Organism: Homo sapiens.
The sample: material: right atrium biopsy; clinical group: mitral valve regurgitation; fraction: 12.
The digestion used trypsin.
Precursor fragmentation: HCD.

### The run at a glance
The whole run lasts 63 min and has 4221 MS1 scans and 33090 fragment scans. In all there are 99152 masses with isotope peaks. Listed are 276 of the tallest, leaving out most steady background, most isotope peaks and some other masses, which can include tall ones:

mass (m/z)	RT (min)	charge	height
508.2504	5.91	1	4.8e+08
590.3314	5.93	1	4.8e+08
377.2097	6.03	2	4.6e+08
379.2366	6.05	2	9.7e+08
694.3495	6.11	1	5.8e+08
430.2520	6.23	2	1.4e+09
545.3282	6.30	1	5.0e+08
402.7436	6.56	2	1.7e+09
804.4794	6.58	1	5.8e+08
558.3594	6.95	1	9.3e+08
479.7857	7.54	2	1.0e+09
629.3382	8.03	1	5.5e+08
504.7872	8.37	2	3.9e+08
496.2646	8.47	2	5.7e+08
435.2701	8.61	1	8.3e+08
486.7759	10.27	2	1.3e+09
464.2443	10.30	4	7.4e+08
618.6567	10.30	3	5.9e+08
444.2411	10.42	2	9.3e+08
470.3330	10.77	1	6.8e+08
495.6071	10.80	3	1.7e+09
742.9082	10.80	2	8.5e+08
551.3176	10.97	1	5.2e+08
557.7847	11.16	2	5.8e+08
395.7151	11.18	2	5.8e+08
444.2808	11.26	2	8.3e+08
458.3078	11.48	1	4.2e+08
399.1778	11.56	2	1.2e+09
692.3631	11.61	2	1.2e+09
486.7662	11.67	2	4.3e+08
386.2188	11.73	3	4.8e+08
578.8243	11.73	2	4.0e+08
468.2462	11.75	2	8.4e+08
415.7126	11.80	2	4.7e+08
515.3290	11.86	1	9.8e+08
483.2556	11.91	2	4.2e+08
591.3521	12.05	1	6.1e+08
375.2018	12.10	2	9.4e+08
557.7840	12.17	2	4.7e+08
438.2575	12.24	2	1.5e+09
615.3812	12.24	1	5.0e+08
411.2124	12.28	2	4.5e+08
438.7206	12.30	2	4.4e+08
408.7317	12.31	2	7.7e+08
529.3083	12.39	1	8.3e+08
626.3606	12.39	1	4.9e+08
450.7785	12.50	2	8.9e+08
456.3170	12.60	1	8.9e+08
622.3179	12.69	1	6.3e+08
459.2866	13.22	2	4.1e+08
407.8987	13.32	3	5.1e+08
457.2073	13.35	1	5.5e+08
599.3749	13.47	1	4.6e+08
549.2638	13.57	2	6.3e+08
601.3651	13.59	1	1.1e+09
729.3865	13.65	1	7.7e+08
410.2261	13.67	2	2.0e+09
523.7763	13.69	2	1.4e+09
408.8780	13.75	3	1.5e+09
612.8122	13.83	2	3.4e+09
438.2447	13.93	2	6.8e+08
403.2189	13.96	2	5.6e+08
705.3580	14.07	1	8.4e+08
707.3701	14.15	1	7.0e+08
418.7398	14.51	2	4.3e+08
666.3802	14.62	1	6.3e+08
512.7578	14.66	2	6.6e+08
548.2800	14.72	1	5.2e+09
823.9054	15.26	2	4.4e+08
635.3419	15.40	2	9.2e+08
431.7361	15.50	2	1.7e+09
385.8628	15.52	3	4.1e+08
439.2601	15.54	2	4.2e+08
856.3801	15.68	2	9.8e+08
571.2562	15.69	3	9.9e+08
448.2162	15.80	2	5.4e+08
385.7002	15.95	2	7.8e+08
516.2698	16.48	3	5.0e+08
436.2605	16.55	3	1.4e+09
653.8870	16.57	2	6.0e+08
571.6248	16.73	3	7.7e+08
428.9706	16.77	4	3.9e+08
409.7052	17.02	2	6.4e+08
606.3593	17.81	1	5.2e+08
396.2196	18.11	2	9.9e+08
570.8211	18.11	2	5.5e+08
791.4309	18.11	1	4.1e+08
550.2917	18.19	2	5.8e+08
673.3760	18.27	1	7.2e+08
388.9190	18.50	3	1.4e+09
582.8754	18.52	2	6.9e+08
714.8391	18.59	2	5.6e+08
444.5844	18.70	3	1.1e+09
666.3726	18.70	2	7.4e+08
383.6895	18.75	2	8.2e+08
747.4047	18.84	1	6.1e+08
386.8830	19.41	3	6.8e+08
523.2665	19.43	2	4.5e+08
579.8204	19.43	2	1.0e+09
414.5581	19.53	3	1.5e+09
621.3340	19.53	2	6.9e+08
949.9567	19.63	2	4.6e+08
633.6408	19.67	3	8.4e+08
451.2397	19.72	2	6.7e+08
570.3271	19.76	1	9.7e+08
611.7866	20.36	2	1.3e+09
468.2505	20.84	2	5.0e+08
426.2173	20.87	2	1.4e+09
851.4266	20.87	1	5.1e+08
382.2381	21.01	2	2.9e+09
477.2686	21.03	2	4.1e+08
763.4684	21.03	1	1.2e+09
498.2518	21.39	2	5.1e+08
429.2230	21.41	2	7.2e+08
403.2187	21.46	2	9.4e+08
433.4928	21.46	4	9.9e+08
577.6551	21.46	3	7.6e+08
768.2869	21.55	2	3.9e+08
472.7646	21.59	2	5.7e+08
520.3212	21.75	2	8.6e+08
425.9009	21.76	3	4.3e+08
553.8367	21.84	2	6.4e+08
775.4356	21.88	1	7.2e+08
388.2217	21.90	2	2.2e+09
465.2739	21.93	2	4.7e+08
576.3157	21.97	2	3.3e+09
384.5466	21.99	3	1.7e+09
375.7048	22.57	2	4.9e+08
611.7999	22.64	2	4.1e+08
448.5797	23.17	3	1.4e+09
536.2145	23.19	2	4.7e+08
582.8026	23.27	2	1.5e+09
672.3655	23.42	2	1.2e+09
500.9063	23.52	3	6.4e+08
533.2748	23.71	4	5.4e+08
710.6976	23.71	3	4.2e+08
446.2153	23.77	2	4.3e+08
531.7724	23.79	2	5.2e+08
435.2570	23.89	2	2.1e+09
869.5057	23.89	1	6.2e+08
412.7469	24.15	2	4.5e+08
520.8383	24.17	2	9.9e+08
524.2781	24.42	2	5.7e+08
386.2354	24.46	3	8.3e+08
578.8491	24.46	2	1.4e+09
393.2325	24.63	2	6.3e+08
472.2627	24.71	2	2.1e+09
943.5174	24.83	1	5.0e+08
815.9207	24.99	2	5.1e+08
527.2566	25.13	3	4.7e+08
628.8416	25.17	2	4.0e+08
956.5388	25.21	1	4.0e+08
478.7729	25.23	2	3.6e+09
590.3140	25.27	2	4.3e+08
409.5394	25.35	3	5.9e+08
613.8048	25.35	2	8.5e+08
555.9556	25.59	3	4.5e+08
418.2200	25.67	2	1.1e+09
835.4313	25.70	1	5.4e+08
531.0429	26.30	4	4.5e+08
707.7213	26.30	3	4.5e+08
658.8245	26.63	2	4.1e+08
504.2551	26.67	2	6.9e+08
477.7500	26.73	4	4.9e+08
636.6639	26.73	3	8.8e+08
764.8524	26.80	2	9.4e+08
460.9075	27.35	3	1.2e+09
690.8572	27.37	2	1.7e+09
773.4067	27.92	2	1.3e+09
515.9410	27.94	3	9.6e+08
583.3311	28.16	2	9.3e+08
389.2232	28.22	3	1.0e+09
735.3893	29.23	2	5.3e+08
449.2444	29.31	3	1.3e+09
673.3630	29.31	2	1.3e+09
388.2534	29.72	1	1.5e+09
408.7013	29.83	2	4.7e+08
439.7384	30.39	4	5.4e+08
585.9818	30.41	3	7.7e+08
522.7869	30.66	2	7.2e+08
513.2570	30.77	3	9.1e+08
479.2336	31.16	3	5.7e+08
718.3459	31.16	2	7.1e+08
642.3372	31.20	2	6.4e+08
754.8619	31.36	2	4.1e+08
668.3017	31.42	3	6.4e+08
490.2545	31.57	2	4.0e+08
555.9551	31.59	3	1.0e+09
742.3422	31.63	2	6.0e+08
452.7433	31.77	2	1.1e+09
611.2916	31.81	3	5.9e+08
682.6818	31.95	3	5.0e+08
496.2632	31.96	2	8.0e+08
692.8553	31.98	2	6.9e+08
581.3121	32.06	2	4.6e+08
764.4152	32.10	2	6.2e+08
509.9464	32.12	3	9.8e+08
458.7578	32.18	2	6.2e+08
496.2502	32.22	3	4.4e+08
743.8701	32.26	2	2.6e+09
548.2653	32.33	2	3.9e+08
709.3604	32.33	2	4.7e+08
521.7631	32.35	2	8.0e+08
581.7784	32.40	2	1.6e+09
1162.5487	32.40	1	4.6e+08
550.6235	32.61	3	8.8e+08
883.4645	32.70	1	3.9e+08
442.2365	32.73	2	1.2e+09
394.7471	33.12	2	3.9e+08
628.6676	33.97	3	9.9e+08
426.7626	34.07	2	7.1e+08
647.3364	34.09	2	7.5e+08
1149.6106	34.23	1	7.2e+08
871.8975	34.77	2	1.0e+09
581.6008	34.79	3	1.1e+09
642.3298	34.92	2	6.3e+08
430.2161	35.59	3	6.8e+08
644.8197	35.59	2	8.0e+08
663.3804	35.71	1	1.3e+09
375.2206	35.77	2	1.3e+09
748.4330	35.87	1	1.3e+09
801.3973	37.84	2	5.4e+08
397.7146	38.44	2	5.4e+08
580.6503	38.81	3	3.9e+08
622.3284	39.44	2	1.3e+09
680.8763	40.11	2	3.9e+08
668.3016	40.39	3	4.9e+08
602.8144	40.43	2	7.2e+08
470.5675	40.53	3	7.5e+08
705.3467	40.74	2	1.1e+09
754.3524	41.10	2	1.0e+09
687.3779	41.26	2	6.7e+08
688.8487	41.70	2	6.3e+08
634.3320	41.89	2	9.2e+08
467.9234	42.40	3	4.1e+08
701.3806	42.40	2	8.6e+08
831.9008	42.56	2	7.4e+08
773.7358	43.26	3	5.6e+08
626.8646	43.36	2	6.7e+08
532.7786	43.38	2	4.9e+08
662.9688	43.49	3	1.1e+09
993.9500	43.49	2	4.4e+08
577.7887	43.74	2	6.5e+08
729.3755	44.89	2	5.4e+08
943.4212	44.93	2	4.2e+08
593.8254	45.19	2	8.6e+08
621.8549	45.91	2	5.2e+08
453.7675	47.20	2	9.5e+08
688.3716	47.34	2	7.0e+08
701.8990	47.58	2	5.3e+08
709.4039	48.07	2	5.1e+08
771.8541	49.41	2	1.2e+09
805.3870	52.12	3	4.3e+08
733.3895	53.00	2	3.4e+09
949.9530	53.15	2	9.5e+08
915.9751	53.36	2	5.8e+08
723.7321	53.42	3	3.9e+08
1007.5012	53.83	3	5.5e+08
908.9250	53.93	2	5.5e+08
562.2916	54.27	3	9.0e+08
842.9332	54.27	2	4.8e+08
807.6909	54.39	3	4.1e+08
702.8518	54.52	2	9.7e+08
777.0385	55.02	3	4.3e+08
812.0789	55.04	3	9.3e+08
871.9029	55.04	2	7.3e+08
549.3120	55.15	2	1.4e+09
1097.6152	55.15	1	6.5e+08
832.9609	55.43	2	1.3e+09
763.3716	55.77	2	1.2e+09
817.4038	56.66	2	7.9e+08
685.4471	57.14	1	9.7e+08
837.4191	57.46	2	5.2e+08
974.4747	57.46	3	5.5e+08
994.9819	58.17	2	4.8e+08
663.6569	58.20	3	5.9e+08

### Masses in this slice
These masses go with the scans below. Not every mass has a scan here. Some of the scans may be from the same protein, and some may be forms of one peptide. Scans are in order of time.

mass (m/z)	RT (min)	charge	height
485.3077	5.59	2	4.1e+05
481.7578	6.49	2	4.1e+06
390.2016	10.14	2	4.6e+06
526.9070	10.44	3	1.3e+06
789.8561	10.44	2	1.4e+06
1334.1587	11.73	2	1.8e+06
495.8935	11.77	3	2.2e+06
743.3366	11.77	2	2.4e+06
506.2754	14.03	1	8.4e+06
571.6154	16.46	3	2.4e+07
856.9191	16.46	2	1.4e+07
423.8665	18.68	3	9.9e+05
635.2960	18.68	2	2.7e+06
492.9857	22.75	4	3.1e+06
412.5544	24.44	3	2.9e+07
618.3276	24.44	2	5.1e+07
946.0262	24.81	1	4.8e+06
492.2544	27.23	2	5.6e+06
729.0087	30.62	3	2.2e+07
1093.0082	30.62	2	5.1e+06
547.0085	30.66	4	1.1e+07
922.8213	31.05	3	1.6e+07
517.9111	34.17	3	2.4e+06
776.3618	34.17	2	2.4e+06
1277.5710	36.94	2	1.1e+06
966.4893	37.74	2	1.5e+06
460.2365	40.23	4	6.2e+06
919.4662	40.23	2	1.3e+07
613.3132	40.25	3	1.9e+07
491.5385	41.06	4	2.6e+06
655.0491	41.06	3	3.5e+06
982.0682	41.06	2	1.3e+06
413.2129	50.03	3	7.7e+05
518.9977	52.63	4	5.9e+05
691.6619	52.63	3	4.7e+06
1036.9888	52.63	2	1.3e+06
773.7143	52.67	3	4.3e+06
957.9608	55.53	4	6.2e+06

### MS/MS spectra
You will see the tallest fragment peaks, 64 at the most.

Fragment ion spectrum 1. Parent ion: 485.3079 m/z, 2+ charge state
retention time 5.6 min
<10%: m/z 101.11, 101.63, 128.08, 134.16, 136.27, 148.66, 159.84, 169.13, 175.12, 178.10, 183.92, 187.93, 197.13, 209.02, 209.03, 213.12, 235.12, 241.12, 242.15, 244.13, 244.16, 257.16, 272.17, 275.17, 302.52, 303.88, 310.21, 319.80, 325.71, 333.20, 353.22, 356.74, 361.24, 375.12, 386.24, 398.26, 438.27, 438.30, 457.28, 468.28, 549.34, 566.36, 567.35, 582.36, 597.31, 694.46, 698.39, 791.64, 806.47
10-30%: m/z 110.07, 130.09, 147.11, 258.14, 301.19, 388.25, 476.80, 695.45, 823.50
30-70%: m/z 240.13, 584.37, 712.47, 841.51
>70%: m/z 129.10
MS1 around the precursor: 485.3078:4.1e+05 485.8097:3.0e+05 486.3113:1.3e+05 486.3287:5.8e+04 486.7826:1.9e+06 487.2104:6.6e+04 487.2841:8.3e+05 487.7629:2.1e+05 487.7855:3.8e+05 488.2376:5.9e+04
Interpreted peaks:
147.11 y1+ +K
275.17 y2+ +Q
388.25 y3+ +L
244.16 y4++ +V
584.37 y5+ +P
712.47 y6+ +K
356.74 y6++
841.51 y7+ +Q[+0.9840]
258.14 b2+ +KQ[+0.9840]
386.24 b3+ +K
242.15 b4++ +P
582.36 b5+ +V
695.45 b6+ +L
823.50 b7+ +Q
129.10 y1-H2O+
130.09 y1-NH3+
257.16 y2-H2O+
567.35 y5-NH3+
240.13 b2-H2O+
241.12 b2-NH3+
806.47 b7-NH3+
101.11 a1+
476.80 p-NH3++
169.13 internal PV-CO
197.13 internal PV
310.21 internal PVL
438.30 internal KPVL
Interpretation: KQ[+0.9840]KPVLQK
P(correct): 99%
From: 2-oxoglutarate dehydrogenase complex component E1 (OGDH, Q02218)

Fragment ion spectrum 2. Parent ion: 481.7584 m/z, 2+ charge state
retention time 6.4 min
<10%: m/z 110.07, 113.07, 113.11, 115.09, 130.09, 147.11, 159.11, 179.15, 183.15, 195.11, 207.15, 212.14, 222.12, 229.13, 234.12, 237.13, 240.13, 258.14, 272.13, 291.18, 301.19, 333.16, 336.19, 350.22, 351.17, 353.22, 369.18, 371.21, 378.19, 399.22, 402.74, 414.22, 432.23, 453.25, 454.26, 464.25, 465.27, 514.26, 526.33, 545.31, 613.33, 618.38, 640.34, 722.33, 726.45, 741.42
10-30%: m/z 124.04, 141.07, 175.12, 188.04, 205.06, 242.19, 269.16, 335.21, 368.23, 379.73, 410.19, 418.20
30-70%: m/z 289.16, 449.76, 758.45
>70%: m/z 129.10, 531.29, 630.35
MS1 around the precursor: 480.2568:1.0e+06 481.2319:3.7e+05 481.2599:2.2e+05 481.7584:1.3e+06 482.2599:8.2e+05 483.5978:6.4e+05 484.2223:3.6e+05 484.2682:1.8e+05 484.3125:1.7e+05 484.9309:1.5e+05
Interpreted peaks:
175.12 y1+ +R
289.16 y2+ +N
418.20 y3+ +E
531.29 y4+ +I
630.35 y5+ +V
758.45 y6+ +K
379.73 y6++
453.25 y7++ +M[+15.9949]
205.06 b2+ +GM[+15.9949]
333.16 b3+ +K
432.23 b4+ +V
545.31 b5+ +I
272.13 y2-NH3+
514.26 y4-NH3+
613.33 y5-NH3+
741.42 y6-NH3+
371.21 y6-NH3++
141.07 b2-CH4SO+
269.16 b3-CH4SO+
368.23 b4-CH4SO+
414.22 b4-H2O+
449.76 p-CH4SO++
Interpretation: GM[+15.9949]KVIENR
P(correct): 99%
From: Tropomyosin beta chain (TPM2, P07951) (or a close relative)

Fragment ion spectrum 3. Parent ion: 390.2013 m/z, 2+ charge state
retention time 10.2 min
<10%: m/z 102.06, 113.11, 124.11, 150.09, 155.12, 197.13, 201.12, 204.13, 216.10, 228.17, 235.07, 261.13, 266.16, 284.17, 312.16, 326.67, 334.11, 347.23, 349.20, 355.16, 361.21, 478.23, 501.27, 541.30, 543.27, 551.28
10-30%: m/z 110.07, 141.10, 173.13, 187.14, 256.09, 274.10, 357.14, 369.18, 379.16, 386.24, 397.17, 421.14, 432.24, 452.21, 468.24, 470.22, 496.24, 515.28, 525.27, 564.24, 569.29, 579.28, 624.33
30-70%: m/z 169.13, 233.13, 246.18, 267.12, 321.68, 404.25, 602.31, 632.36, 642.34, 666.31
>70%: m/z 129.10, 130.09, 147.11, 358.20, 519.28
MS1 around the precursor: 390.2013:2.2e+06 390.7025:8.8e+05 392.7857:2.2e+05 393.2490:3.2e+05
Interpreted peaks:
147.11 y1+ +K
246.18 y2+ +V
347.23 y3+ +T
404.25 y4+ +G
519.28 y5+ +D
632.36 y6+ +L
261.13 b2+ +M[+15.9949]L
129.10 y1-H2O+
130.09 y1-NH3+
228.17 y2-H2O+
386.24 y4-H2O+
501.27 y5-H2O+
197.13 b2-CH4SO+
312.16 b3-CH4SO+
369.18 b4-CH4SO+
470.22 b5-CH4SO+
569.29 b6-CH4SO+
233.13 a2+
358.20 p-CH4SO++
256.09 internal DGT-H2O
274.10 internal DGT
Interpretation: M[+15.9949]LDGTVK
P(correct): 99%
From: Talin-1 (TLN1, Q9Y490)

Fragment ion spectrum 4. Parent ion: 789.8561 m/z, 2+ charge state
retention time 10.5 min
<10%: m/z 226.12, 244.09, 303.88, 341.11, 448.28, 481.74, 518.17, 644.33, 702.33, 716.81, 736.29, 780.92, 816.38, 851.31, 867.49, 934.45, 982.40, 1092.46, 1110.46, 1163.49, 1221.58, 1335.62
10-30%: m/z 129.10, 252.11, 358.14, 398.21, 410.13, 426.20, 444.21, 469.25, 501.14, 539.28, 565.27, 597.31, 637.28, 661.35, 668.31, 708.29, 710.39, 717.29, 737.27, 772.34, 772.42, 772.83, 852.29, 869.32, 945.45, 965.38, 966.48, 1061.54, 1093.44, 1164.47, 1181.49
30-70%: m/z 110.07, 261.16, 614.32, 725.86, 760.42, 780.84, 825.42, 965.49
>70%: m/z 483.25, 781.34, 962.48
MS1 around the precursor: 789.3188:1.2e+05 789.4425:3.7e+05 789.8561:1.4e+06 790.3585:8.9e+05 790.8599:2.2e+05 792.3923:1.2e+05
Interpreted peaks:
261.16 y2+ +NK
398.21 y3+ +H
469.25 y4+ +A
597.31 y5+ +Q
710.39 y6+ +L
825.42 y7+ +D
962.48 y8+ +H
481.74 y8++
1061.54 y9+ +V
1221.58 y10+ +C[+57.0215]
1335.62 y11+ +N
668.31 y11++
244.09 b2+ +QD
358.14 b3+ +N
518.17 b4+ +C[+57.0215]
869.32 b7+ +VHD
982.40 b8+ +L
1110.46 b9+ +Q
1181.49 b10+ +A
716.81 b12++ +HN
129.10 y1-H2O+
945.45 y8-NH3+
341.11 b3-NH3+
501.14 b4-NH3+
736.29 b6-H2O+
737.27 b6-NH3+
851.31 b7-H2O+
852.29 b7-NH3+
965.38 b8-NH3+
1092.46 b9-H2O+
1093.44 b9-NH3+
1163.49 b10-H2O+
1164.47 b10-NH3+
708.29 b12-NH3++
780.84 p-H2O++
781.34 p-NH3++
252.11 internal HN
110.07 imm(H)
Interpretation: QDNC[+57.0215]VHDLQAHNK
P(correct): 99%
From: F-box-like/WD repeat-containing protein TBL1XR1 (TBL1XR1, Q9BZK7)

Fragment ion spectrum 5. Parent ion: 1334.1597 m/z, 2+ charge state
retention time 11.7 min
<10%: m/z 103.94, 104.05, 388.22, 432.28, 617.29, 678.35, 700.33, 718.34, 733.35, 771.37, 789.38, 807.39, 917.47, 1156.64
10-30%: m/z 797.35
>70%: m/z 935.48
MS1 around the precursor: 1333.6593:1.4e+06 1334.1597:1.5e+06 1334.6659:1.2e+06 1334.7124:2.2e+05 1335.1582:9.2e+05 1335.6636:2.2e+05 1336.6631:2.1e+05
Interpreted peaks: none
Interpretation: no peptide assigned

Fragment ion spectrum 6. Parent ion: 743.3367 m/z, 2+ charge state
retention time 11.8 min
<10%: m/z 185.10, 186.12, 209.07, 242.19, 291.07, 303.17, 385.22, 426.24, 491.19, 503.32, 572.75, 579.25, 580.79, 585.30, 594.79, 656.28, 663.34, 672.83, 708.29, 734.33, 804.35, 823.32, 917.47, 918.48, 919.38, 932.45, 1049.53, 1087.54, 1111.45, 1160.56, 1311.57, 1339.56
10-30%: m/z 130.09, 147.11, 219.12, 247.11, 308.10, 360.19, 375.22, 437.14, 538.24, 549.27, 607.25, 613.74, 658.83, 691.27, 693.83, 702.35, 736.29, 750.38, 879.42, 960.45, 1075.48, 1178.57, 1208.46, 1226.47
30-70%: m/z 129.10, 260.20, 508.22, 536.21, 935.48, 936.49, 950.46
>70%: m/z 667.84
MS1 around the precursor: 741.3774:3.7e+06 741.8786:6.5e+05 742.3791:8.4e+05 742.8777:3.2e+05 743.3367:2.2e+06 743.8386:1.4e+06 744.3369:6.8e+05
Interpreted peaks:
147.11 y1+ +K
260.20 y2+ +I
375.22 y3+ +D
503.32 y4+ +K
663.34 y5+ +C[+57.0215]
750.38 y6+ +S
879.42 y7+ +E
950.46 y8+ +A
1049.53 y9+ +V
1178.57 y10+ +E
667.84 y11++ +R
308.10 b2+ +C[+47.9847]R
437.14 b3+ +E
536.21 b4+ +V
607.25 b5+ +A
736.29 b6+ +E
823.32 b7+ +S
1111.45 b9+ +C[+57.0215]K
1226.47 b10+ +D
613.74 b10++
1339.56 b11+ +I
129.10 y1-H2O+
130.09 y1-NH3+
242.19 y2-H2O+
932.45 y8-H2O+
1160.56 y10-H2O+
658.83 y11-H2O++
291.07 b2-NH3+
1208.46 b10-H2O+
508.22 a4+
579.25 a5+
708.29 a6+
1311.57 a11+
734.33 p-H2O++
385.22 internal REV
491.19 internal SC[+57.0215]KD
Interpretation: C[+47.9847]REVAESC[+57.0215]KDIK
P(correct): 90%
From: Isocitrate dehydrogenase [NAD] subunit alpha, mitochondrial (IDH3A, P50213)

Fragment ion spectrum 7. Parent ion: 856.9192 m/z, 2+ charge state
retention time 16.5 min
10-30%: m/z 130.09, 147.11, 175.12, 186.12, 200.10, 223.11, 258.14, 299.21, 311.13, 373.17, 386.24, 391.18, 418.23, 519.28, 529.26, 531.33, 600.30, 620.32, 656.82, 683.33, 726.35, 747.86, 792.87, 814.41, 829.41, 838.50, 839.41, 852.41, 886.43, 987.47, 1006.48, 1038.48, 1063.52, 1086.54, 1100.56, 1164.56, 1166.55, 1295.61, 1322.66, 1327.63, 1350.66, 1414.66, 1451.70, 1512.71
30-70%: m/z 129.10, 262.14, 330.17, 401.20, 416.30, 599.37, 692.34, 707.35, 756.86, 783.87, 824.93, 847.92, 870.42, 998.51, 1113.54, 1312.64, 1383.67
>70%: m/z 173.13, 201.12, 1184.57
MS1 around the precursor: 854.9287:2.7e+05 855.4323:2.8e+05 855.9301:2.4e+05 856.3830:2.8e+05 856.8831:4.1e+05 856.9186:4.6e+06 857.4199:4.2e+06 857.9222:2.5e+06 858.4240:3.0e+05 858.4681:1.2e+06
Interpreted peaks:
147.11 y1+ +K
262.14 y2+ +D
391.18 y3+ +E
519.28 y4+ +K
620.32 y5+ +T
707.35 y6+ +S
870.42 y7+ +Y
998.51 y8+ +K
1113.54 y9+ +D
1184.57 y10+ +A
1312.64 y11+ +Q
656.82 y11++
1383.67 y12+ +A
692.34 y12++
1512.71 y13+ +E
756.86 y13++
201.12 b2+ +SL
330.17 b3+ +E
401.20 b4+ +A
529.26 b5+ +Q
600.30 b6+ +A
1006.48 b9+ +DKY
1322.66 b12+ +STK
1451.70 b13+ +E
726.35 b13++
783.87 b14++ +D
129.10 y1-H2O+
130.09 y1-NH3+
373.17 y3-H2O+
852.41 y7-H2O+
1295.61 y11-NH3+
683.33 y12-H2O++
747.86 y13-H2O++
173.13 a2+
847.92 p-H2O++
200.10 internal AQ
258.14 internal KE
Interpretation: SLEAQADKYSTKEDK
P(correct): 99%
From: Tropomyosin beta chain (TPM2, P07951)

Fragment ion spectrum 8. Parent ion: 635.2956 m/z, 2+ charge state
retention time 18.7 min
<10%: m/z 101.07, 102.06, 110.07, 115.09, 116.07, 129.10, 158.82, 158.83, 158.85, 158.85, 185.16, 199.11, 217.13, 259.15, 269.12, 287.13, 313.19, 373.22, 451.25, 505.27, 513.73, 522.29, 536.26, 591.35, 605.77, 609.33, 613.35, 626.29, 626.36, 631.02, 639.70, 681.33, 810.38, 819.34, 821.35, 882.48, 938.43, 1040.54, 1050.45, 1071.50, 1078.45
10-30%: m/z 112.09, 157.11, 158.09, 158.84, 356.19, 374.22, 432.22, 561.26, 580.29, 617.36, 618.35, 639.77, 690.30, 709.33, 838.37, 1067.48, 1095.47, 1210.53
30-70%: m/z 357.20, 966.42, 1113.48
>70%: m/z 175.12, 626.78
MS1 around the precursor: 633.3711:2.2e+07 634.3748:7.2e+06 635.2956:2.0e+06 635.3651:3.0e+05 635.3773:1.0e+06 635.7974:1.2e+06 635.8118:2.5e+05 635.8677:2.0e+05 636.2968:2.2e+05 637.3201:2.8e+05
Interpreted peaks:
175.12 y1+ +R
432.22 y3+ +QE
561.26 y4+ +E
690.30 y5+ +E
819.34 y6+ +E
1113.48 y8+ +FF
451.25 b3+ +RFF
580.29 b4+ +E
709.33 b5+ +E
838.37 b6+ +E
1095.47 b8+ +QE
157.11 y1-H2O+
158.09 y1-NH3+
287.13 y2-NH3+
821.35 b6-NH3+
1078.45 b8-NH3+
681.33 a5+
810.38 a6+
1067.48 a8+
626.29 p-H2O++
626.78 p-NH3++
101.07 imm(Q)
102.06 imm(E)
112.09 imm(R-NH3)
Interpretation: RFFEEEQER
P(correct): 99%
From: Trafficking kinesin-binding protein 1 (TRAK1, Q9UPV9)

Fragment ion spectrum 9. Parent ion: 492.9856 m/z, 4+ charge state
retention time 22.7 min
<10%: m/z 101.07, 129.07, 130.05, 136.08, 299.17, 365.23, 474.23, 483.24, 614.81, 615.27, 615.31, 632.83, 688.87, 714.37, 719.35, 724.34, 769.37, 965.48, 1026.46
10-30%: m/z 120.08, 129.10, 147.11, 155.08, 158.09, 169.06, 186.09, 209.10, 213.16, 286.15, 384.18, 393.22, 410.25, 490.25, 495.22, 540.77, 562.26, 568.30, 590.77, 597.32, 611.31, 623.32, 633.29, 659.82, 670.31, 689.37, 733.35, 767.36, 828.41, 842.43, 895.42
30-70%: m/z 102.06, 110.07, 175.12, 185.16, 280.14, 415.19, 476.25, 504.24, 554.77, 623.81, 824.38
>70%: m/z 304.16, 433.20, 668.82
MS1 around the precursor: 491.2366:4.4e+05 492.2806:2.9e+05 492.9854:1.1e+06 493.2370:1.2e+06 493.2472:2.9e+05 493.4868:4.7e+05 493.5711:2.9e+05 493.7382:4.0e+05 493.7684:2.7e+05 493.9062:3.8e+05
Interpreted peaks: none
Interpretation: no peptide assigned

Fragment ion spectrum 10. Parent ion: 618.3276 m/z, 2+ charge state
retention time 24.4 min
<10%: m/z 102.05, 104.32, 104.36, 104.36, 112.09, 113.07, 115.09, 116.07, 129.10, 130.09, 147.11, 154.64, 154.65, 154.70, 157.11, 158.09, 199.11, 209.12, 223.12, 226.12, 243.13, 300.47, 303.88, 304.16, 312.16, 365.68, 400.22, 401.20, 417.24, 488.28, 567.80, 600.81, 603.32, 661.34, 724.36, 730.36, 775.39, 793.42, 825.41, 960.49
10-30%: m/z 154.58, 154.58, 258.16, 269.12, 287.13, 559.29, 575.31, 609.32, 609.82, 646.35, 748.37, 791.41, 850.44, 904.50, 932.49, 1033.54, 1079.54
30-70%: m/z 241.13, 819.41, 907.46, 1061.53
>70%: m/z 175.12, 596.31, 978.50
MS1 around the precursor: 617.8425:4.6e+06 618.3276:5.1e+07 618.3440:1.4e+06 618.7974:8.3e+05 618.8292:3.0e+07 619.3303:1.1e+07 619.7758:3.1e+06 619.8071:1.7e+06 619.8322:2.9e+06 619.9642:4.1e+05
Interpreted peaks:
175.12 y1+ +R
304.16 y2+ +E
417.24 y3+ +L
488.28 y4+ +A
575.31 y5+ +S
646.35 y6+ +A
793.42 y7+ +F
850.44 y8+ +G
907.46 y9+ +G
978.50 y10+ +A
567.80 y11++ +R
258.16 b2+ +TR
661.34 b7+
748.37 b8+ +S
819.41 b9+ +A
932.49 b10+ +L
1061.53 b11+ +E
157.11 y1-H2O+
158.09 y1-NH3+
287.13 y2-NH3+
400.22 y3-NH3+
960.49 y10-H2O+
559.29 y11-NH3++
241.13 b2-NH3+
312.16 b3-NH3+
730.36 b8-H2O+
365.68 b8-H2O++
401.20 b9-H2O++
791.41 a9+
904.50 a10+
1033.54 a11+
609.32 p-H2O++
609.82 p-NH3++
243.13 internal LE
102.05 imm(E)
112.09 imm(R-NH3)
Interpretation: TRAGGFASALER
P(correct): 99%
From: Small ribosomal subunit protein bS1m (MRPS28, Q9Y2Q9)

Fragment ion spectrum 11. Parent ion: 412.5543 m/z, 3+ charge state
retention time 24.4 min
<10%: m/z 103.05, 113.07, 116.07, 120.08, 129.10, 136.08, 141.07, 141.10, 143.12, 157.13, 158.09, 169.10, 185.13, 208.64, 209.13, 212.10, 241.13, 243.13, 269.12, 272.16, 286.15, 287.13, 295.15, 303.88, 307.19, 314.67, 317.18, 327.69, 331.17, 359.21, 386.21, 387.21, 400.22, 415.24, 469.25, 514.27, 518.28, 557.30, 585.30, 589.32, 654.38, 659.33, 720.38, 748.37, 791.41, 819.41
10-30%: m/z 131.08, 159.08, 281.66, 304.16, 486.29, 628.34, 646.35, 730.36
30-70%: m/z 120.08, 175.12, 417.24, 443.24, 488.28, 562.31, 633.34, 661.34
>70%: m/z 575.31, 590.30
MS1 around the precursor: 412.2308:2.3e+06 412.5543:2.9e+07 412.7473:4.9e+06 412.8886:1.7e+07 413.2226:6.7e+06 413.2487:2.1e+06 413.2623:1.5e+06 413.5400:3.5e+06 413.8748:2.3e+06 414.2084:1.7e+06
The same neutral mass as scan 10, in a different charge state and at about the same time. Shared peaks include that scan's b8+, b9+, y1+, y2+, y3+, y4+, y5+ and y6+.
Interpreted peaks:
175.12 y1+ +R
304.16 y2+ +E
417.24 y3+ +L
209.13 y3++
488.28 y4+ +A
575.31 y5+ +S
646.35 y6+ +A
386.21 b4+
443.24 b5+ +G
590.30 b6+ +F
661.34 b7+ +A
331.17 b7++
748.37 b8+ +S
819.41 b9+ +A
158.09 y1-NH3+
286.15 y2-H2O+
287.13 y2-NH3+
400.22 y3-NH3+
628.34 y6-H2O+
314.67 y6-H2O++
241.13 b2-NH3+
730.36 b8-H2O+
415.24 a5+
562.31 a6+
633.34 a7+
720.38 a8+
791.41 a9+
131.08 internal AS-CO
141.07 internal AS-H2O
157.13 internal AL-CO
159.08 internal AS
185.13 internal AL
243.13 internal LE
272.16 internal SAL
120.08 imm(F)
Interpretation: TRAGGFASALER
P(correct): 99%
From: Small ribosomal subunit protein bS1m (MRPS28, Q9Y2Q9)

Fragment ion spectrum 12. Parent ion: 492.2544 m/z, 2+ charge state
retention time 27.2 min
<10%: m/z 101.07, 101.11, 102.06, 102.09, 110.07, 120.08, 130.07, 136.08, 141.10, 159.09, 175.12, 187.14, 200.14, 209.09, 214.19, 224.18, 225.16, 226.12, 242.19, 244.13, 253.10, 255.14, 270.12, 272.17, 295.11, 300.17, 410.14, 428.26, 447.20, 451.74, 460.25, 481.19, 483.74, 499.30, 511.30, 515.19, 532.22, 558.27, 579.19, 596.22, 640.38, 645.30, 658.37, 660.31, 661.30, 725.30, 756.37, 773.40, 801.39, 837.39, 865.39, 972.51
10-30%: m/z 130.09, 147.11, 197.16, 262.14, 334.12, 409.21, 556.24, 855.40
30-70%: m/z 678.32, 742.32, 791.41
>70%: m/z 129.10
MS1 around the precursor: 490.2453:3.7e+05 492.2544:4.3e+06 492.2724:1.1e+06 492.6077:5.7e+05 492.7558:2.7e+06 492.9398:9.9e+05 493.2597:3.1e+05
Interpreted peaks:
147.11 y1+ +K
262.14 y2+ +D
409.21 y3+ +F
556.24 y4+ +M[+15.9949]
742.32 y5+ +W
855.40 y6+ +I
242.19 b2+ +KI
428.26 b3+ +W
837.39 b6+ +M[+15.9949]FD
129.10 y1-H2O+
130.09 y1-NH3+
244.13 y2-H2O+
678.32 y5-CH4SO+
725.30 y5-NH3+
791.41 y6-CH4SO+
224.18 b2-H2O+
225.16 b2-NH3+
511.30 b4-CH4SO+
558.27 b4-NH3+
658.37 b5-CH4SO+
773.40 b6-CH4SO+
101.11 a1+
214.19 a2+
460.25 p-CH4SO++
483.74 p-NH3++
410.14 internal M[+15.9949]FD
447.20 internal IWM[+15.9949]
481.19 internal WM[+15.9949]F
596.22 internal WM[+15.9949]FD
120.08 imm(F)
159.09 imm(W)
Interpretation: KIWM[+15.9949]FDK
P(correct): 99%
From: NAD-dependent malic enzyme, mitochondrial (ME2, P23368)

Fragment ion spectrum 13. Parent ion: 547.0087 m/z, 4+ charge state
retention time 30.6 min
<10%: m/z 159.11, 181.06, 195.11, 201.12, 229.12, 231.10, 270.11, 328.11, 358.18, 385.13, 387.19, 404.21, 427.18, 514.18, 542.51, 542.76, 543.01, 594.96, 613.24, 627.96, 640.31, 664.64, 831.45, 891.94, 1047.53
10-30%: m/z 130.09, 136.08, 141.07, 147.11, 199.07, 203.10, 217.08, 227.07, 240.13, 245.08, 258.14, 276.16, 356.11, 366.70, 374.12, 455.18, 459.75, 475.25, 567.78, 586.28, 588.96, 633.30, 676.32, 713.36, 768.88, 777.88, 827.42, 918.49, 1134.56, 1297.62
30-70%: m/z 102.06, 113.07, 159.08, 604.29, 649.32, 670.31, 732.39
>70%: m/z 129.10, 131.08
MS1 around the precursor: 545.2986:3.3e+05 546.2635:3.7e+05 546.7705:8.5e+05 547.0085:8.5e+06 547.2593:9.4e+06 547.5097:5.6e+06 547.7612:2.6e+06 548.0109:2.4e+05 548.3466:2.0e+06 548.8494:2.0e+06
Interpreted peaks:
147.11 y1+ +K
276.16 y2+ +E
404.21 y3+ +Q
475.25 y4+ +A
604.29 y5+ +E
732.39 y6+ +K
366.70 y6++
831.45 y7+ +V
918.49 y8+ +S
459.75 y8++
1047.53 y9+ +E
1134.56 y10+ +S
567.78 y10++
1297.62 y11+ +Y
649.32 y11++
713.36 y12++ +K
777.88 y13++ +E
827.42 y14++ +V
891.94 y15++ +E
594.96 y15+++
633.30 y16+++ +D
676.32 y17+++ +E
159.08 b2+ +GT
129.10 y1-H2O+
130.09 y1-NH3+
258.14 y2-H2O+
387.19 y3-NH3+
586.28 y5-H2O+
358.18 y6-NH3++
640.31 y11-H2O++
768.88 y13-H2O++
141.07 b2-H2O+
270.11 b3-H2O+
385.13 b4-H2O+
514.18 b5-H2O+
613.24 b6-H2O+
131.08 a2+
542.51 p-H2O++++
542.76 p-NH3++++
199.07 internal SE-H2O
201.12 internal EV-CO
203.10 internal TE-CO
217.08 internal SE
227.07 internal ED-H2O
229.12 internal EV
231.10 internal TE
245.08 internal ED
356.11 internal EDE-H2O
374.12 internal EDE
102.06 imm(E)
136.08 imm(Y)
543.01 p-NH3++++ M+1
Interpretation: GTEDEVEKYSESVKEAQEK
P(correct): 99%
From: Tropomyosin beta chain (TPM2, P07951)

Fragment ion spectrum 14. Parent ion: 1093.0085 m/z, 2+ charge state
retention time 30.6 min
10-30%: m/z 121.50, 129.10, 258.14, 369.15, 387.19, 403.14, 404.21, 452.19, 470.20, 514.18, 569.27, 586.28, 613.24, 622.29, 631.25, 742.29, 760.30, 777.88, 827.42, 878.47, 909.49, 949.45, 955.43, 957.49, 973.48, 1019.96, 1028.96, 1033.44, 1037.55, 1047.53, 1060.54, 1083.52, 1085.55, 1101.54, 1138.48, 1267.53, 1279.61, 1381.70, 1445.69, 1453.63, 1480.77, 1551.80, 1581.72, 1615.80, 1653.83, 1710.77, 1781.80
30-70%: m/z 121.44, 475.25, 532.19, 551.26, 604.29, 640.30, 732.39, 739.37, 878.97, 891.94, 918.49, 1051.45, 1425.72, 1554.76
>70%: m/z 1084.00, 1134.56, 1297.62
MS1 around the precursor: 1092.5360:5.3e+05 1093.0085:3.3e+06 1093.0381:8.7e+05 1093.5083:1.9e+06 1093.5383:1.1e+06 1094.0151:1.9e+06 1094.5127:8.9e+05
The same neutral mass as scan 13, at another charge and at about the same time. Recurring here: scan 13's y6+, y8+, y9+, y10+, y11+, y13++, y14++ and y15++.
Interpreted peaks:
404.21 y3+ +QEK
475.25 y4+ +A
604.29 y5+ +E
732.39 y6+ +K
918.49 y8+ +SV
1047.53 y9+ +E
1134.56 y10+ +S
1297.62 y11+ +Y
1425.72 y12+ +K
1554.76 y13+ +E
777.88 y13++
1653.83 y14+ +V
827.42 y14++
891.94 y15++ +E
949.45 y16++ +D
403.14 b4+
532.19 b5+ +E
631.25 b6+ +V
760.30 b7+ +E
1051.45 b9+ +KY
1138.48 b10+ +S
1267.53 b11+ +E
1453.63 b13+ +SV
1581.72 b14+ +K
1710.77 b15+ +E
1781.80 b16+ +A
955.43 b17++ +Q
1019.96 b18++ +E
129.10 y1-H2O+
258.14 y2-H2O+
387.19 y3-NH3+
586.28 y5-H2O+
1279.61 y11-H2O+
514.18 b5-H2O+
613.24 b6-H2O+
742.29 b7-H2O+
1033.44 b9-H2O+
1084.00 p-H2O++
Interpretation: GTEDEVEKYSESVKEAQEK
P(correct): 99%
From: Tropomyosin beta chain (TPM2, P07951)
Likely co-fragmented peptide: SGSHTVAVMNVGAPAAGM[+15.9949]NAAVR [z=2] - b4+ 369.15, b5+ 470.20, b6+ 569.27, b7+ 640.30, b8+ 739.37, y10+ 973.48, b11+ 1083.52, y12+ 1101.54, y15+ 1445.69, y17+ 1615.80

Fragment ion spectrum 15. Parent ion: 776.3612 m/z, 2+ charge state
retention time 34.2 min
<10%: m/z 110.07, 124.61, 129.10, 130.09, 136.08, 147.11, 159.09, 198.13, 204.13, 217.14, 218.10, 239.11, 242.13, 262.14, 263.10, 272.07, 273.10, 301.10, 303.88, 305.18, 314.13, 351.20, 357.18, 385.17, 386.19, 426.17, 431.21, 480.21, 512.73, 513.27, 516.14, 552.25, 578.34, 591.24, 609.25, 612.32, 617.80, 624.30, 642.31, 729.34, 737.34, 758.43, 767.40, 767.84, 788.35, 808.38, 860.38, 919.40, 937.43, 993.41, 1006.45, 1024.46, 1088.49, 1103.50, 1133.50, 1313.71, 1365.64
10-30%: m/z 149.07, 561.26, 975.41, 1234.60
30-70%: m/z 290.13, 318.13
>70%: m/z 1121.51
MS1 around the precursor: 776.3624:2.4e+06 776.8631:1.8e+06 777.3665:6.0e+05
Interpreted peaks:
147.11 y1+ +K
262.14 y2+ +D
480.21 y4+ +SM
609.25 y5+ +E
737.34 y6+ +K
808.38 y7+ +A
937.43 y8+ +E
1024.46 y9+ +S
512.73 y9++
1121.51 y10+ +P
561.26 y10++
1234.60 y11+ +I
617.80 y11++
1365.64 y12+ +M
318.13 b2+ +WM
431.21 b3+ +I
129.10 y1-H2O+
130.09 y1-NH3+
591.24 y5-H2O+
1006.45 y9-H2O+
1103.50 y10-H2O+
552.25 y10-H2O++
290.13 a2+
767.84 p-NH3++
314.13 internal PSE
385.17 internal PSEA
513.27 internal PSEAK
642.31 internal PSEAKE
159.09 imm(W)
Interpretation: WMIPSEAKESMDK
P(correct): 99%
From: Isocitrate dehydrogenase [NAD] subunit alpha, mitochondrial (IDH3A, P50213)

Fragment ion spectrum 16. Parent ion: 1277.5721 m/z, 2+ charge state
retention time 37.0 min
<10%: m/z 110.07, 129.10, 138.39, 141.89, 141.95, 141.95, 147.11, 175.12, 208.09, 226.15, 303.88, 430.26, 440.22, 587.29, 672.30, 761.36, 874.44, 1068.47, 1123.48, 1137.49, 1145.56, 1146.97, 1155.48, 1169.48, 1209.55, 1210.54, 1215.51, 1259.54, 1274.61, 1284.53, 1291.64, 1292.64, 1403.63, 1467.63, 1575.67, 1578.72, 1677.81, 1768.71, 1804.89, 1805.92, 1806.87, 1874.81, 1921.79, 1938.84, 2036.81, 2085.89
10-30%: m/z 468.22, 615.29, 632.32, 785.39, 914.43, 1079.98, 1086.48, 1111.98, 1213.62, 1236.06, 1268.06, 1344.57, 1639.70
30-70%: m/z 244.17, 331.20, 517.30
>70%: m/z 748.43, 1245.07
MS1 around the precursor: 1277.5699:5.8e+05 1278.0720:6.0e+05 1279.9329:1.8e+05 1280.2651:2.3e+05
Interpreted peaks:
147.11 y1+ +K
244.17 y2+ +P
331.20 y3+ +S
430.26 y4+ +V
517.30 y5+ +S
632.32 y6+ +D
761.36 y7+ +E
874.44 y8+ +L
1209.55 y11+ +STM[+15.9949]
1467.63 y13+ +EE
1639.70 y15+ +GD
1768.71 y16+ +E
1938.84 y18+ +GL
2085.89 y19+ +F
1169.48 y21++ +DH
468.22 b4+
615.29 b5+ +F
672.30 b6+ +G
785.39 b7+ +L
914.43 b8+ +E
1086.48 b10+ +GD
1215.51 b11+ +E
1344.57 b12+ +E
1921.79 b17+
2036.81 b18+ +D
1111.98 b20++ +SV
1155.48 b21++ +S
129.10 y1-H2O+
226.15 y2-H2O+
1145.56 y11-CH4SO+
1274.61 y12-CH4SO+
1068.47 b10-H2O+
1146.97 b21-NH3++
440.22 a4+
587.29 a5+
1245.07 p-CH4SO++
1268.06 p-H2O++
110.07 imm(H)
Interpretation: SKDHFGLEGDEESTM[+15.9949]LEDSVSPK at M+1
P(correct): 99%
From: Talin-1 (TLN1, Q9Y490)

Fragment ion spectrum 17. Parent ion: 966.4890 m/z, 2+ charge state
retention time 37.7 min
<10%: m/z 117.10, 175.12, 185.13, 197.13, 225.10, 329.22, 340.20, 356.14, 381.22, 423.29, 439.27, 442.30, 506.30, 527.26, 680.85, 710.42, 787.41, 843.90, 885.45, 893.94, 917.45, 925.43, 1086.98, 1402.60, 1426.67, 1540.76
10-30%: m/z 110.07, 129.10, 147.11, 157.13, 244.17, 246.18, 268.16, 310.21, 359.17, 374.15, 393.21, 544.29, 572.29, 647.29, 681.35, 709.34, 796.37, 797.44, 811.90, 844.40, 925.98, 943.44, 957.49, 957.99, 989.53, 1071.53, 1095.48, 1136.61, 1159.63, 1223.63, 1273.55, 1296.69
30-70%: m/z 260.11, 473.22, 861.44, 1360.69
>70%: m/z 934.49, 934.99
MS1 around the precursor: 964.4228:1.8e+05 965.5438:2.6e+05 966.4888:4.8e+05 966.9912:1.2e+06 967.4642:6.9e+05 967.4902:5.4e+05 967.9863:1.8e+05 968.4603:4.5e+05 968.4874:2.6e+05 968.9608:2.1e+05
Interpreted peaks:
147.11 y1+ +K
246.18 y2+ +V
393.21 y3+ +M[+15.9949]
506.30 y4+ +L
861.44 y7+ +PEE
989.53 y8+ +K
1223.63 y10+ +SF
1360.69 y11+ +H
680.85 y11++
787.41 y13++ +NV
260.11 b2+ +VC[+57.0215]
359.17 b3+ +V
473.22 b4+ +N
572.29 b5+ +V
709.34 b6+ +H
796.37 b7+ +S
943.44 b8+ +F
1071.53 b9+ +K
1426.67 b12+ +PEE
843.90 b14++ +LM[+15.9949]
129.10 y1-H2O+
329.22 y3-CH4SO+
442.30 y4-CH4SO+
797.44 y7-CH4SO+
844.40 y7-NH3+
1159.63 y10-CH4SO+
1296.69 y11-CH4SO+
925.43 b8-H2O+
527.26 b9-H2O++
544.29 a5+
681.35 a6+
934.49 p-CH4SO++
957.49 p-H2O++
225.10 internal HS
356.14 internal PEE
374.15 internal C[+57.0215]VN
110.07 imm(H)
934.99 p-CH4SO++ M+1
957.99 p-H2O++ M+1
Interpretation: VC[+57.0215]VNVHSFKPEELM[+15.9949]VK
P(correct): 99%
From: Heat shock protein beta-8 (HSPB8, Q9UJY1)

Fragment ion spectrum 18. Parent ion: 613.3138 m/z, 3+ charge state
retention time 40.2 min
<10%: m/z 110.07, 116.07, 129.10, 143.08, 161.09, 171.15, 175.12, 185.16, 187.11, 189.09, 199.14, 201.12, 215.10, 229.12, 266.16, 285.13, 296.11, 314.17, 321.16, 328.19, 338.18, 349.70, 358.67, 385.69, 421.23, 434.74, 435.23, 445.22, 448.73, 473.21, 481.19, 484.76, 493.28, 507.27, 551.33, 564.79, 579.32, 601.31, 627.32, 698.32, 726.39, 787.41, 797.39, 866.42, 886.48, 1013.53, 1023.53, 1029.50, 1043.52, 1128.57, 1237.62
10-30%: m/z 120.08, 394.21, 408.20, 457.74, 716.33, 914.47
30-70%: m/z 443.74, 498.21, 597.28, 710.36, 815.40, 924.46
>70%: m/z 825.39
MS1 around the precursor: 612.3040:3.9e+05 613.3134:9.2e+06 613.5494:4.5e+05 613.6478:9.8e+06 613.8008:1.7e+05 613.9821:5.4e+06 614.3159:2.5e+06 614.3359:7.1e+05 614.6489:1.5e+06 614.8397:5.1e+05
Interpreted peaks:
175.12 y1+ +R
338.18 y2+ +Y
498.21 y3+ +C[+57.0215]
597.28 y4+ +V
710.36 y5+ +L
825.39 y6+ +D
924.46 y7+ +V
1023.53 y8+ +V
1237.62 y10+ +DV
189.09 b2+ +ST
473.21 b4+ +FH
601.31 b5+ +K
716.33 b6+ +D
358.67 b6++
815.40 b7+ +V
408.20 b7++
914.47 b8+ +V
457.74 b8++
1013.53 b9+ +V
507.27 b9++
1128.57 b10+ +D
564.79 b10++
321.16 y2-NH3+
481.19 y3-NH3+
698.32 b6-H2O+
797.39 b7-H2O+
448.73 b8-H2O++
161.09 a2+
445.22 a4+
787.41 a7+
886.48 a8+
171.15 internal VV-CO
187.11 internal DV-CO
199.14 internal VV
201.12 internal DL-CO
215.10 internal DV
229.12 internal DL
266.16 internal HK
285.13 internal FH
314.17 internal DVV
328.19 internal VDL
110.07 imm(H)
120.08 imm(F)
Interpretation: STFHKDVVVDLVC[+57.0215]YR
P(correct): 99%
From: 2-oxoglutarate dehydrogenase complex component E1 (OGDH, Q02218)

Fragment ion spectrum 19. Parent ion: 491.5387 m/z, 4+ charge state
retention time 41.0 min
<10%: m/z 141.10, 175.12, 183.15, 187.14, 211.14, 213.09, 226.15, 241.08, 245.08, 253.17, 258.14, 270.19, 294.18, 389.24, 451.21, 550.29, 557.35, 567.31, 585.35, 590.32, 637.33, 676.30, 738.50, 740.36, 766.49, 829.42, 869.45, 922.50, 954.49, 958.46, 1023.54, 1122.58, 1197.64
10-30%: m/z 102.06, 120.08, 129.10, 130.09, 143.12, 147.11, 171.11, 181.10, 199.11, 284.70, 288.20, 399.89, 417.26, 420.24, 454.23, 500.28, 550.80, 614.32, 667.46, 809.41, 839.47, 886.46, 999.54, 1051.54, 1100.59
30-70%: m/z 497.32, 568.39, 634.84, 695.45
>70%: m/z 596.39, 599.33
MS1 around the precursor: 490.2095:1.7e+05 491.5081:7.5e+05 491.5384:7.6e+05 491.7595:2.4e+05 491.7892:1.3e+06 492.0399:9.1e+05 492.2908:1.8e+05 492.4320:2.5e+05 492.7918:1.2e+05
Interpreted peaks:
147.11 y1+ +K
389.24 y3+ +LE
886.46 y7+
999.54 y8+ +L
500.28 y8++
1100.59 y9+ +T
550.80 y9++
1197.64 y10+ +P
599.33 y10++
399.89 y10+++
634.84 y11++ +A
270.19 b2+ +LR
497.32 b5+ +VAG
596.39 b6+ +V
695.45 b7+ +V
766.49 b8+ +A
129.10 y1-H2O+
130.09 y1-NH3+
258.14 y2-H2O+
590.32 y10-H2O++
253.17 b2-NH3+
568.39 a6+
738.50 a8+
143.12 internal VA-CO
171.11 internal VA
181.10 internal PT-H2O
199.11 internal PT
245.08 internal ED
740.36 internal PREDLE
102.06 imm(E)
Interpretation: LRVAGVVAPTLPREDLEK
P(correct): 99%
From: ATP-dependent DNA helicase Q1 (RECQL, P46063)
Likely co-fragmented peptide: PLENLEEEGLPKNPDLR [z=4] - y1+ 175.12, b2+ 211.14, y2+ 288.20, b4+ 454.23, b5+ 567.31, y5+ 614.32, y7+ 839.47

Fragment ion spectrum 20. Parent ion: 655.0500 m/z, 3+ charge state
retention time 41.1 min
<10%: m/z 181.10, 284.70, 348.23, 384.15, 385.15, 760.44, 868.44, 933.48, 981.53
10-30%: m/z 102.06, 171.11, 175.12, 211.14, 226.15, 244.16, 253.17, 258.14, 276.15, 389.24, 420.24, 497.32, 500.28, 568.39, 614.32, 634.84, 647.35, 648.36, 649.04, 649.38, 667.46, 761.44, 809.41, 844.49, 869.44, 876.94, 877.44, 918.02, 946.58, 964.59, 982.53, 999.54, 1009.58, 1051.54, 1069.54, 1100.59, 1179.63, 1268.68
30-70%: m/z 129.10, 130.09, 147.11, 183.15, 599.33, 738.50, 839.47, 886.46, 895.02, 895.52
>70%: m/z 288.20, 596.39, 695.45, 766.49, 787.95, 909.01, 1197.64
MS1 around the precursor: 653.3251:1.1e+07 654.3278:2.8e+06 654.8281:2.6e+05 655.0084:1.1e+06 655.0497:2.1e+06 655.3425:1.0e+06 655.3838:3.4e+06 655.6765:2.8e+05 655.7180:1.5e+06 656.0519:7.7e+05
Same neutral mass as scan 19, in a different charge state and at about the same time. The peaks in common include scan 19's y3+, y7+, y8+, y8++, y9+, y10+, y10++ and y11++.
Interpreted peaks:
147.11 y1+ +K
276.15 y2+ +E
389.24 y3+ +L
886.46 y7+
999.54 y8+ +L
500.28 y8++
1100.59 y9+ +T
1197.64 y10+ +P
599.33 y10++
1268.68 y11+ +A
634.84 y11++
497.32 b5+
596.39 b6+ +V
695.45 b7+ +V
348.23 b7++
766.49 b8+ +A
964.59 b10+ +PT
787.95 b15++
844.49 b16++ +L
909.01 b17++ +E
129.10 y1-H2O+
130.09 y1-NH3+
258.14 y2-H2O+
869.44 y7-NH3+
981.53 y8-H2O+
982.53 y8-NH3+
1179.63 y10-H2O+
253.17 b2-NH3+
946.58 b10-H2O+
568.39 a6+
667.46 a7+
738.50 a8+
649.04 p-H2O+++
649.38 p-NH3+++
171.11 internal VA
183.15 internal LP-CO
211.14 internal LP
102.06 imm(E)
Interpretation: LRVAGVVAPTLPREDLEK
P(correct): 99%
From: ATP-dependent DNA helicase Q1 (RECQL, P46063)

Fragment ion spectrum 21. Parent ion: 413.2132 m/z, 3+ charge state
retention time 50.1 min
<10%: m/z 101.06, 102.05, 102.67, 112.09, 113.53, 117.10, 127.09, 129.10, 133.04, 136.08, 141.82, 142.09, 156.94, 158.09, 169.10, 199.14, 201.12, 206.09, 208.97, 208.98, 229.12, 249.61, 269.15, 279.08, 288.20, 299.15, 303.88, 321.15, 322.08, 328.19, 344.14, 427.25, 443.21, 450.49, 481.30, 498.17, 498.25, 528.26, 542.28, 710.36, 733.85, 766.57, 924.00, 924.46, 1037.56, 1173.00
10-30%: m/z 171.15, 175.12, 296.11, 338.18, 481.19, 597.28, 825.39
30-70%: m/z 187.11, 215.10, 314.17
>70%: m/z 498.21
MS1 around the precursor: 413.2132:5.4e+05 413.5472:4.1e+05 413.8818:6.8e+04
Relative to scan 18, the neutral mass is about 600.30 Da lighter. The peaks in common include that scan's y1+, y2+, y3+, y4+, y5+, y6+ and y7+. Moved by the same mass: that scan's b7+ to 215.10 (b2+ here), b8+ to 314.17 (b3+ here), b10+ to 528.26 (b5+ here).
Interpreted peaks:
175.12 y1+ +R
338.18 y2+ +Y
498.21 y3+ +C[+57.0215]
249.61 y3++
597.28 y4+ +V
299.15 y4++
710.36 y5+ +L
825.39 y6+ +D
924.46 y7+ +V
215.10 b2+ +DV
314.17 b3+ +V
528.26 b5+ +VD
158.09 y1-NH3+
321.15 y2-NH3+
481.19 y3-NH3+
187.11 a2+
171.15 internal VV-CO
199.14 internal VV
201.12 internal DL-CO
229.12 internal DL
328.19 internal VDL
427.25 internal VVDL
112.09 imm(R-NH3)
133.04 imm(C(cam))
136.08 imm(Y)
Interpretation: DVVVDLVC[+57.0215]YR
P(correct): 99%
From: 2-oxoglutarate dehydrogenase complex component E1 (OGDH, Q02218) (or a close relative)

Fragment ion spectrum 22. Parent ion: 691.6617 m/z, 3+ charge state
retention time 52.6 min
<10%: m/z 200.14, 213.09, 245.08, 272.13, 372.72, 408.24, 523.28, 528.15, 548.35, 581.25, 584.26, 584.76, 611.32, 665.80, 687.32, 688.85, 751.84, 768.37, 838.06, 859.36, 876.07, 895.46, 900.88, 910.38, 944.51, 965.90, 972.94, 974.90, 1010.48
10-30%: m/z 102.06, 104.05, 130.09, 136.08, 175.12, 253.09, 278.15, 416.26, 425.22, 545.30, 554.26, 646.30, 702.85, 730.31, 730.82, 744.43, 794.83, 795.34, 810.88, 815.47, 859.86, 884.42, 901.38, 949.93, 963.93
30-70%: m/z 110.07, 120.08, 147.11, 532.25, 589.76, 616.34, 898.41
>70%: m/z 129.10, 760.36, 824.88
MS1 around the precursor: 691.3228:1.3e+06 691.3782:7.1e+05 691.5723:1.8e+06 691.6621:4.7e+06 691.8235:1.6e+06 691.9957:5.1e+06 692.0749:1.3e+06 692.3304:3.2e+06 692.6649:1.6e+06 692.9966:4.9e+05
Interpreted peaks:
147.11 y1+ +K
278.15 y2+ +M
425.22 y3+ +F
554.26 y4+ +E
895.46 y7+ +LID
1010.48 y8+ +D
272.13 b2+ +RD
532.25 b8++
589.76 b9++ +D
646.30 b10++ +L
702.85 b11++ +I
760.36 b12++ +D
824.88 b13++ +E
898.41 b14++ +F
963.93 b15++ +M
129.10 y1-H2O+
130.09 y1-NH3+
949.93 y15-H2O++
768.37 b6-NH3+
581.25 b9-NH3++
751.84 b12-NH3++
245.08 internal DE
102.06 imm(E)
104.05 imm(M)
120.08 imm(F)
136.08 imm(Y)
Interpretation: RDRTQQYDDLIDEFMK
P(correct): 99%
From: NAD-dependent malic enzyme, mitochondrial (ME2, P23368)

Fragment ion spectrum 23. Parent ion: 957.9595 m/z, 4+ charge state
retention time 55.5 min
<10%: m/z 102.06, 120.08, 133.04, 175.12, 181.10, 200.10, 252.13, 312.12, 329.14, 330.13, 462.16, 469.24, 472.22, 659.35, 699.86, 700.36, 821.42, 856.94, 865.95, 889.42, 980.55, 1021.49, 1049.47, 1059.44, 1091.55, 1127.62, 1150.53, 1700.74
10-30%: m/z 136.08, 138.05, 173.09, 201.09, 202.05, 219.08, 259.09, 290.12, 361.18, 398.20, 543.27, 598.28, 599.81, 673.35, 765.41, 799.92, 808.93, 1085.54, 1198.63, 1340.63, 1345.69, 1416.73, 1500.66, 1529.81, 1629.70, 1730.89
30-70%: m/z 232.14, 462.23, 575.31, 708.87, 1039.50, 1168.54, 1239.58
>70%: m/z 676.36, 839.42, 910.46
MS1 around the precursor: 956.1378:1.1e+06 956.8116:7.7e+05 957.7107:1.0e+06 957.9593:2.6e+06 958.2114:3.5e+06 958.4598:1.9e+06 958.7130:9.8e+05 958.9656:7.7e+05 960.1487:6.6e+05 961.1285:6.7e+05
Interpreted peaks:
175.12 y1+ +R
232.14 y2+ +G
361.18 y3+ +E
181.10 y3++
462.23 y4+ +T
575.31 y5+ +L
676.36 y6+ +T
839.42 y7+ +Y
910.46 y8+ +A
1039.50 y9+ +E
1168.54 y10+ +E
1239.58 y11+ +A
1340.63 y12+ +T
1500.66 y13+ +C[+57.0215]
1629.70 y14+ +E
1700.74 y15+ +A
1049.47 y19++
219.08 b2+ +AM[+15.9949]
290.12 b3+ +A
889.42 b8+
1085.54 b10+ +PV
543.27 b10++
1198.63 b11+ +I
599.81 b11++
1345.69 b12+ +F
673.35 b12++
1416.73 b13+ +A
708.87 b13++
1529.81 b14+ +L
765.41 b14++
808.93 b15++ +S
1730.89 b16+ +N
865.95 b16++
821.42 y7-H2O+
1021.49 y9-H2O+
1150.53 y10-H2O+
472.22 b5-H2O+
699.86 b13-H2O++
700.36 b13-NH3++
799.92 b15-H2O++
856.94 b16-H2O++
1091.55 b21-NH3++
173.09 internal TA
200.10 internal AQ
201.09 internal AE
259.09 internal EE
312.12 internal AEE-H2O
329.14 internal QAE
330.13 internal AEE
398.20 internal PTAQ
462.16 internal AEC[+57.0215]T
469.24 internal PTAQA
598.28 internal PTAQAE
102.06 imm(E)
120.08 imm(F)
133.04 imm(C(cam))
136.08 imm(Y)
Interpretation: AM[+15.9949]ASINERPVIFALSNPTAQAEC[+57.0215]TAEEAYTLTEGR at M+1
P(correct): 99%
From: NAD-dependent malic enzyme, mitochondrial (ME2, P23368)

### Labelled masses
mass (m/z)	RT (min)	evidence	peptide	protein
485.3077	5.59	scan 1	KQ[+0.9840]KPVLQK	OGDH
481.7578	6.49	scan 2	GM[+15.9949]KVIENR	TPM2 (or a close relative)
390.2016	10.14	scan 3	M[+15.9949]LDGTVK	TLN1
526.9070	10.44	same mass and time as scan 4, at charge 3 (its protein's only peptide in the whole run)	QDNC[+57.0215]VHDLQAHNK	TBL1XR1 (rests on one peptide)
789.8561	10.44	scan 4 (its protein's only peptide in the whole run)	QDNC[+57.0215]VHDLQAHNK	TBL1XR1 (rests on one peptide)
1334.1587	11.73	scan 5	unknown	-
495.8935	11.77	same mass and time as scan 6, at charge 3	C[+47.9847]REVAESC[+57.0215]KDIK	IDH3A
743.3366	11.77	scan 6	C[+47.9847]REVAESC[+57.0215]KDIK	IDH3A
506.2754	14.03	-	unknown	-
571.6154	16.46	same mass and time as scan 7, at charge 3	SLEAQADKYSTKEDK	TPM2
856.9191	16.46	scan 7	SLEAQADKYSTKEDK	TPM2
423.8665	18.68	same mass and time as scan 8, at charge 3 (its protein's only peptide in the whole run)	RFFEEEQER	TRAK1 (rests on one peptide)
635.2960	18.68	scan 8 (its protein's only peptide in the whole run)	RFFEEEQER	TRAK1 (rests on one peptide)
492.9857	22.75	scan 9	unknown	-
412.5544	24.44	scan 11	TRAGGFASALER	MRPS28
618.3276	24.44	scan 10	TRAGGFASALER	MRPS28
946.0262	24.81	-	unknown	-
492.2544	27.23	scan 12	KIWM[+15.9949]FDK	ME2
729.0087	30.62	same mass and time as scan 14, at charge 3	GTEDEVEKYSESVKEAQEK	TPM2
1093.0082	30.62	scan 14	GTEDEVEKYSESVKEAQEK	TPM2
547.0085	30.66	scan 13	GTEDEVEKYSESVKEAQEK	TPM2
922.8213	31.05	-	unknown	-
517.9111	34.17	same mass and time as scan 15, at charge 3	WMIPSEAKESMDK	IDH3A
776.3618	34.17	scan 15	WMIPSEAKESMDK	IDH3A
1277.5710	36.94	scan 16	SKDHFGLEGDEESTM[+15.9949]LEDSVSPK at M+1	TLN1
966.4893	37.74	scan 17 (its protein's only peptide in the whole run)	VC[+57.0215]VNVHSFKPEELM[+15.9949]VK	HSPB8 (rests on one peptide)
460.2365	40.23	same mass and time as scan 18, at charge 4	STFHKDVVVDLVC[+57.0215]YR	OGDH
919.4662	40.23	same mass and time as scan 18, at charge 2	STFHKDVVVDLVC[+57.0215]YR	OGDH
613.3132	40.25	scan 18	STFHKDVVVDLVC[+57.0215]YR	OGDH
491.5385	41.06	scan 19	LRVAGVVAPTLPREDLEK	RECQL
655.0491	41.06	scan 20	LRVAGVVAPTLPREDLEK	RECQL
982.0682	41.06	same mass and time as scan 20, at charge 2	LRVAGVVAPTLPREDLEK	RECQL
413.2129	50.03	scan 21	DVVVDLVC[+57.0215]YR	OGDH (or a close relative)
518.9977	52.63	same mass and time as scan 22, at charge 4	RDRTQQYDDLIDEFMK	ME2
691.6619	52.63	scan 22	RDRTQQYDDLIDEFMK	ME2
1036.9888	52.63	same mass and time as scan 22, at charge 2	RDRTQQYDDLIDEFMK	ME2
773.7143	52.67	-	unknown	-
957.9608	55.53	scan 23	AM[+15.9949]ASINERPVIFALSNPTAQAEC[+57.0215]TAEEAYTLTEGR at M+1	ME2

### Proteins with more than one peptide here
- Scans 1, 18 and 21: 3 peptides of 2-oxoglutarate dehydrogenase complex component E1 (OGDH, Q02218). These scans cover residues 495-509 and 532-539 of its 1023 residues. 1 of the peptides could also come from a close relative.
- Scans 2, 7, 13 and 14: 3 peptides of Tropomyosin beta chain (TPM2, P07951). These scans cover residues 52-70, 126-133 and 206-220 of its 284 residues. 1 of the peptides could also come from a close relative.
- Scans 3 and 16: 2 peptides of Talin-1 (TLN1, Q9Y490). These scans cover residues 92-98 and 405-427 of its 2541 residues.
- Scans 6 and 15: 2 peptides of Isocitrate dehydrogenase [NAD] subunit alpha, mitochondrial (IDH3A, P50213). These scans cover residues 78-90 and 215-226 of its 366 residues.
- Scans 12, 22 and 23: 3 peptides of NAD-dependent malic enzyme, mitochondrial (ME2, P23368). These scans cover residues 225-240, 340-346 and 406-440 of its 584 residues.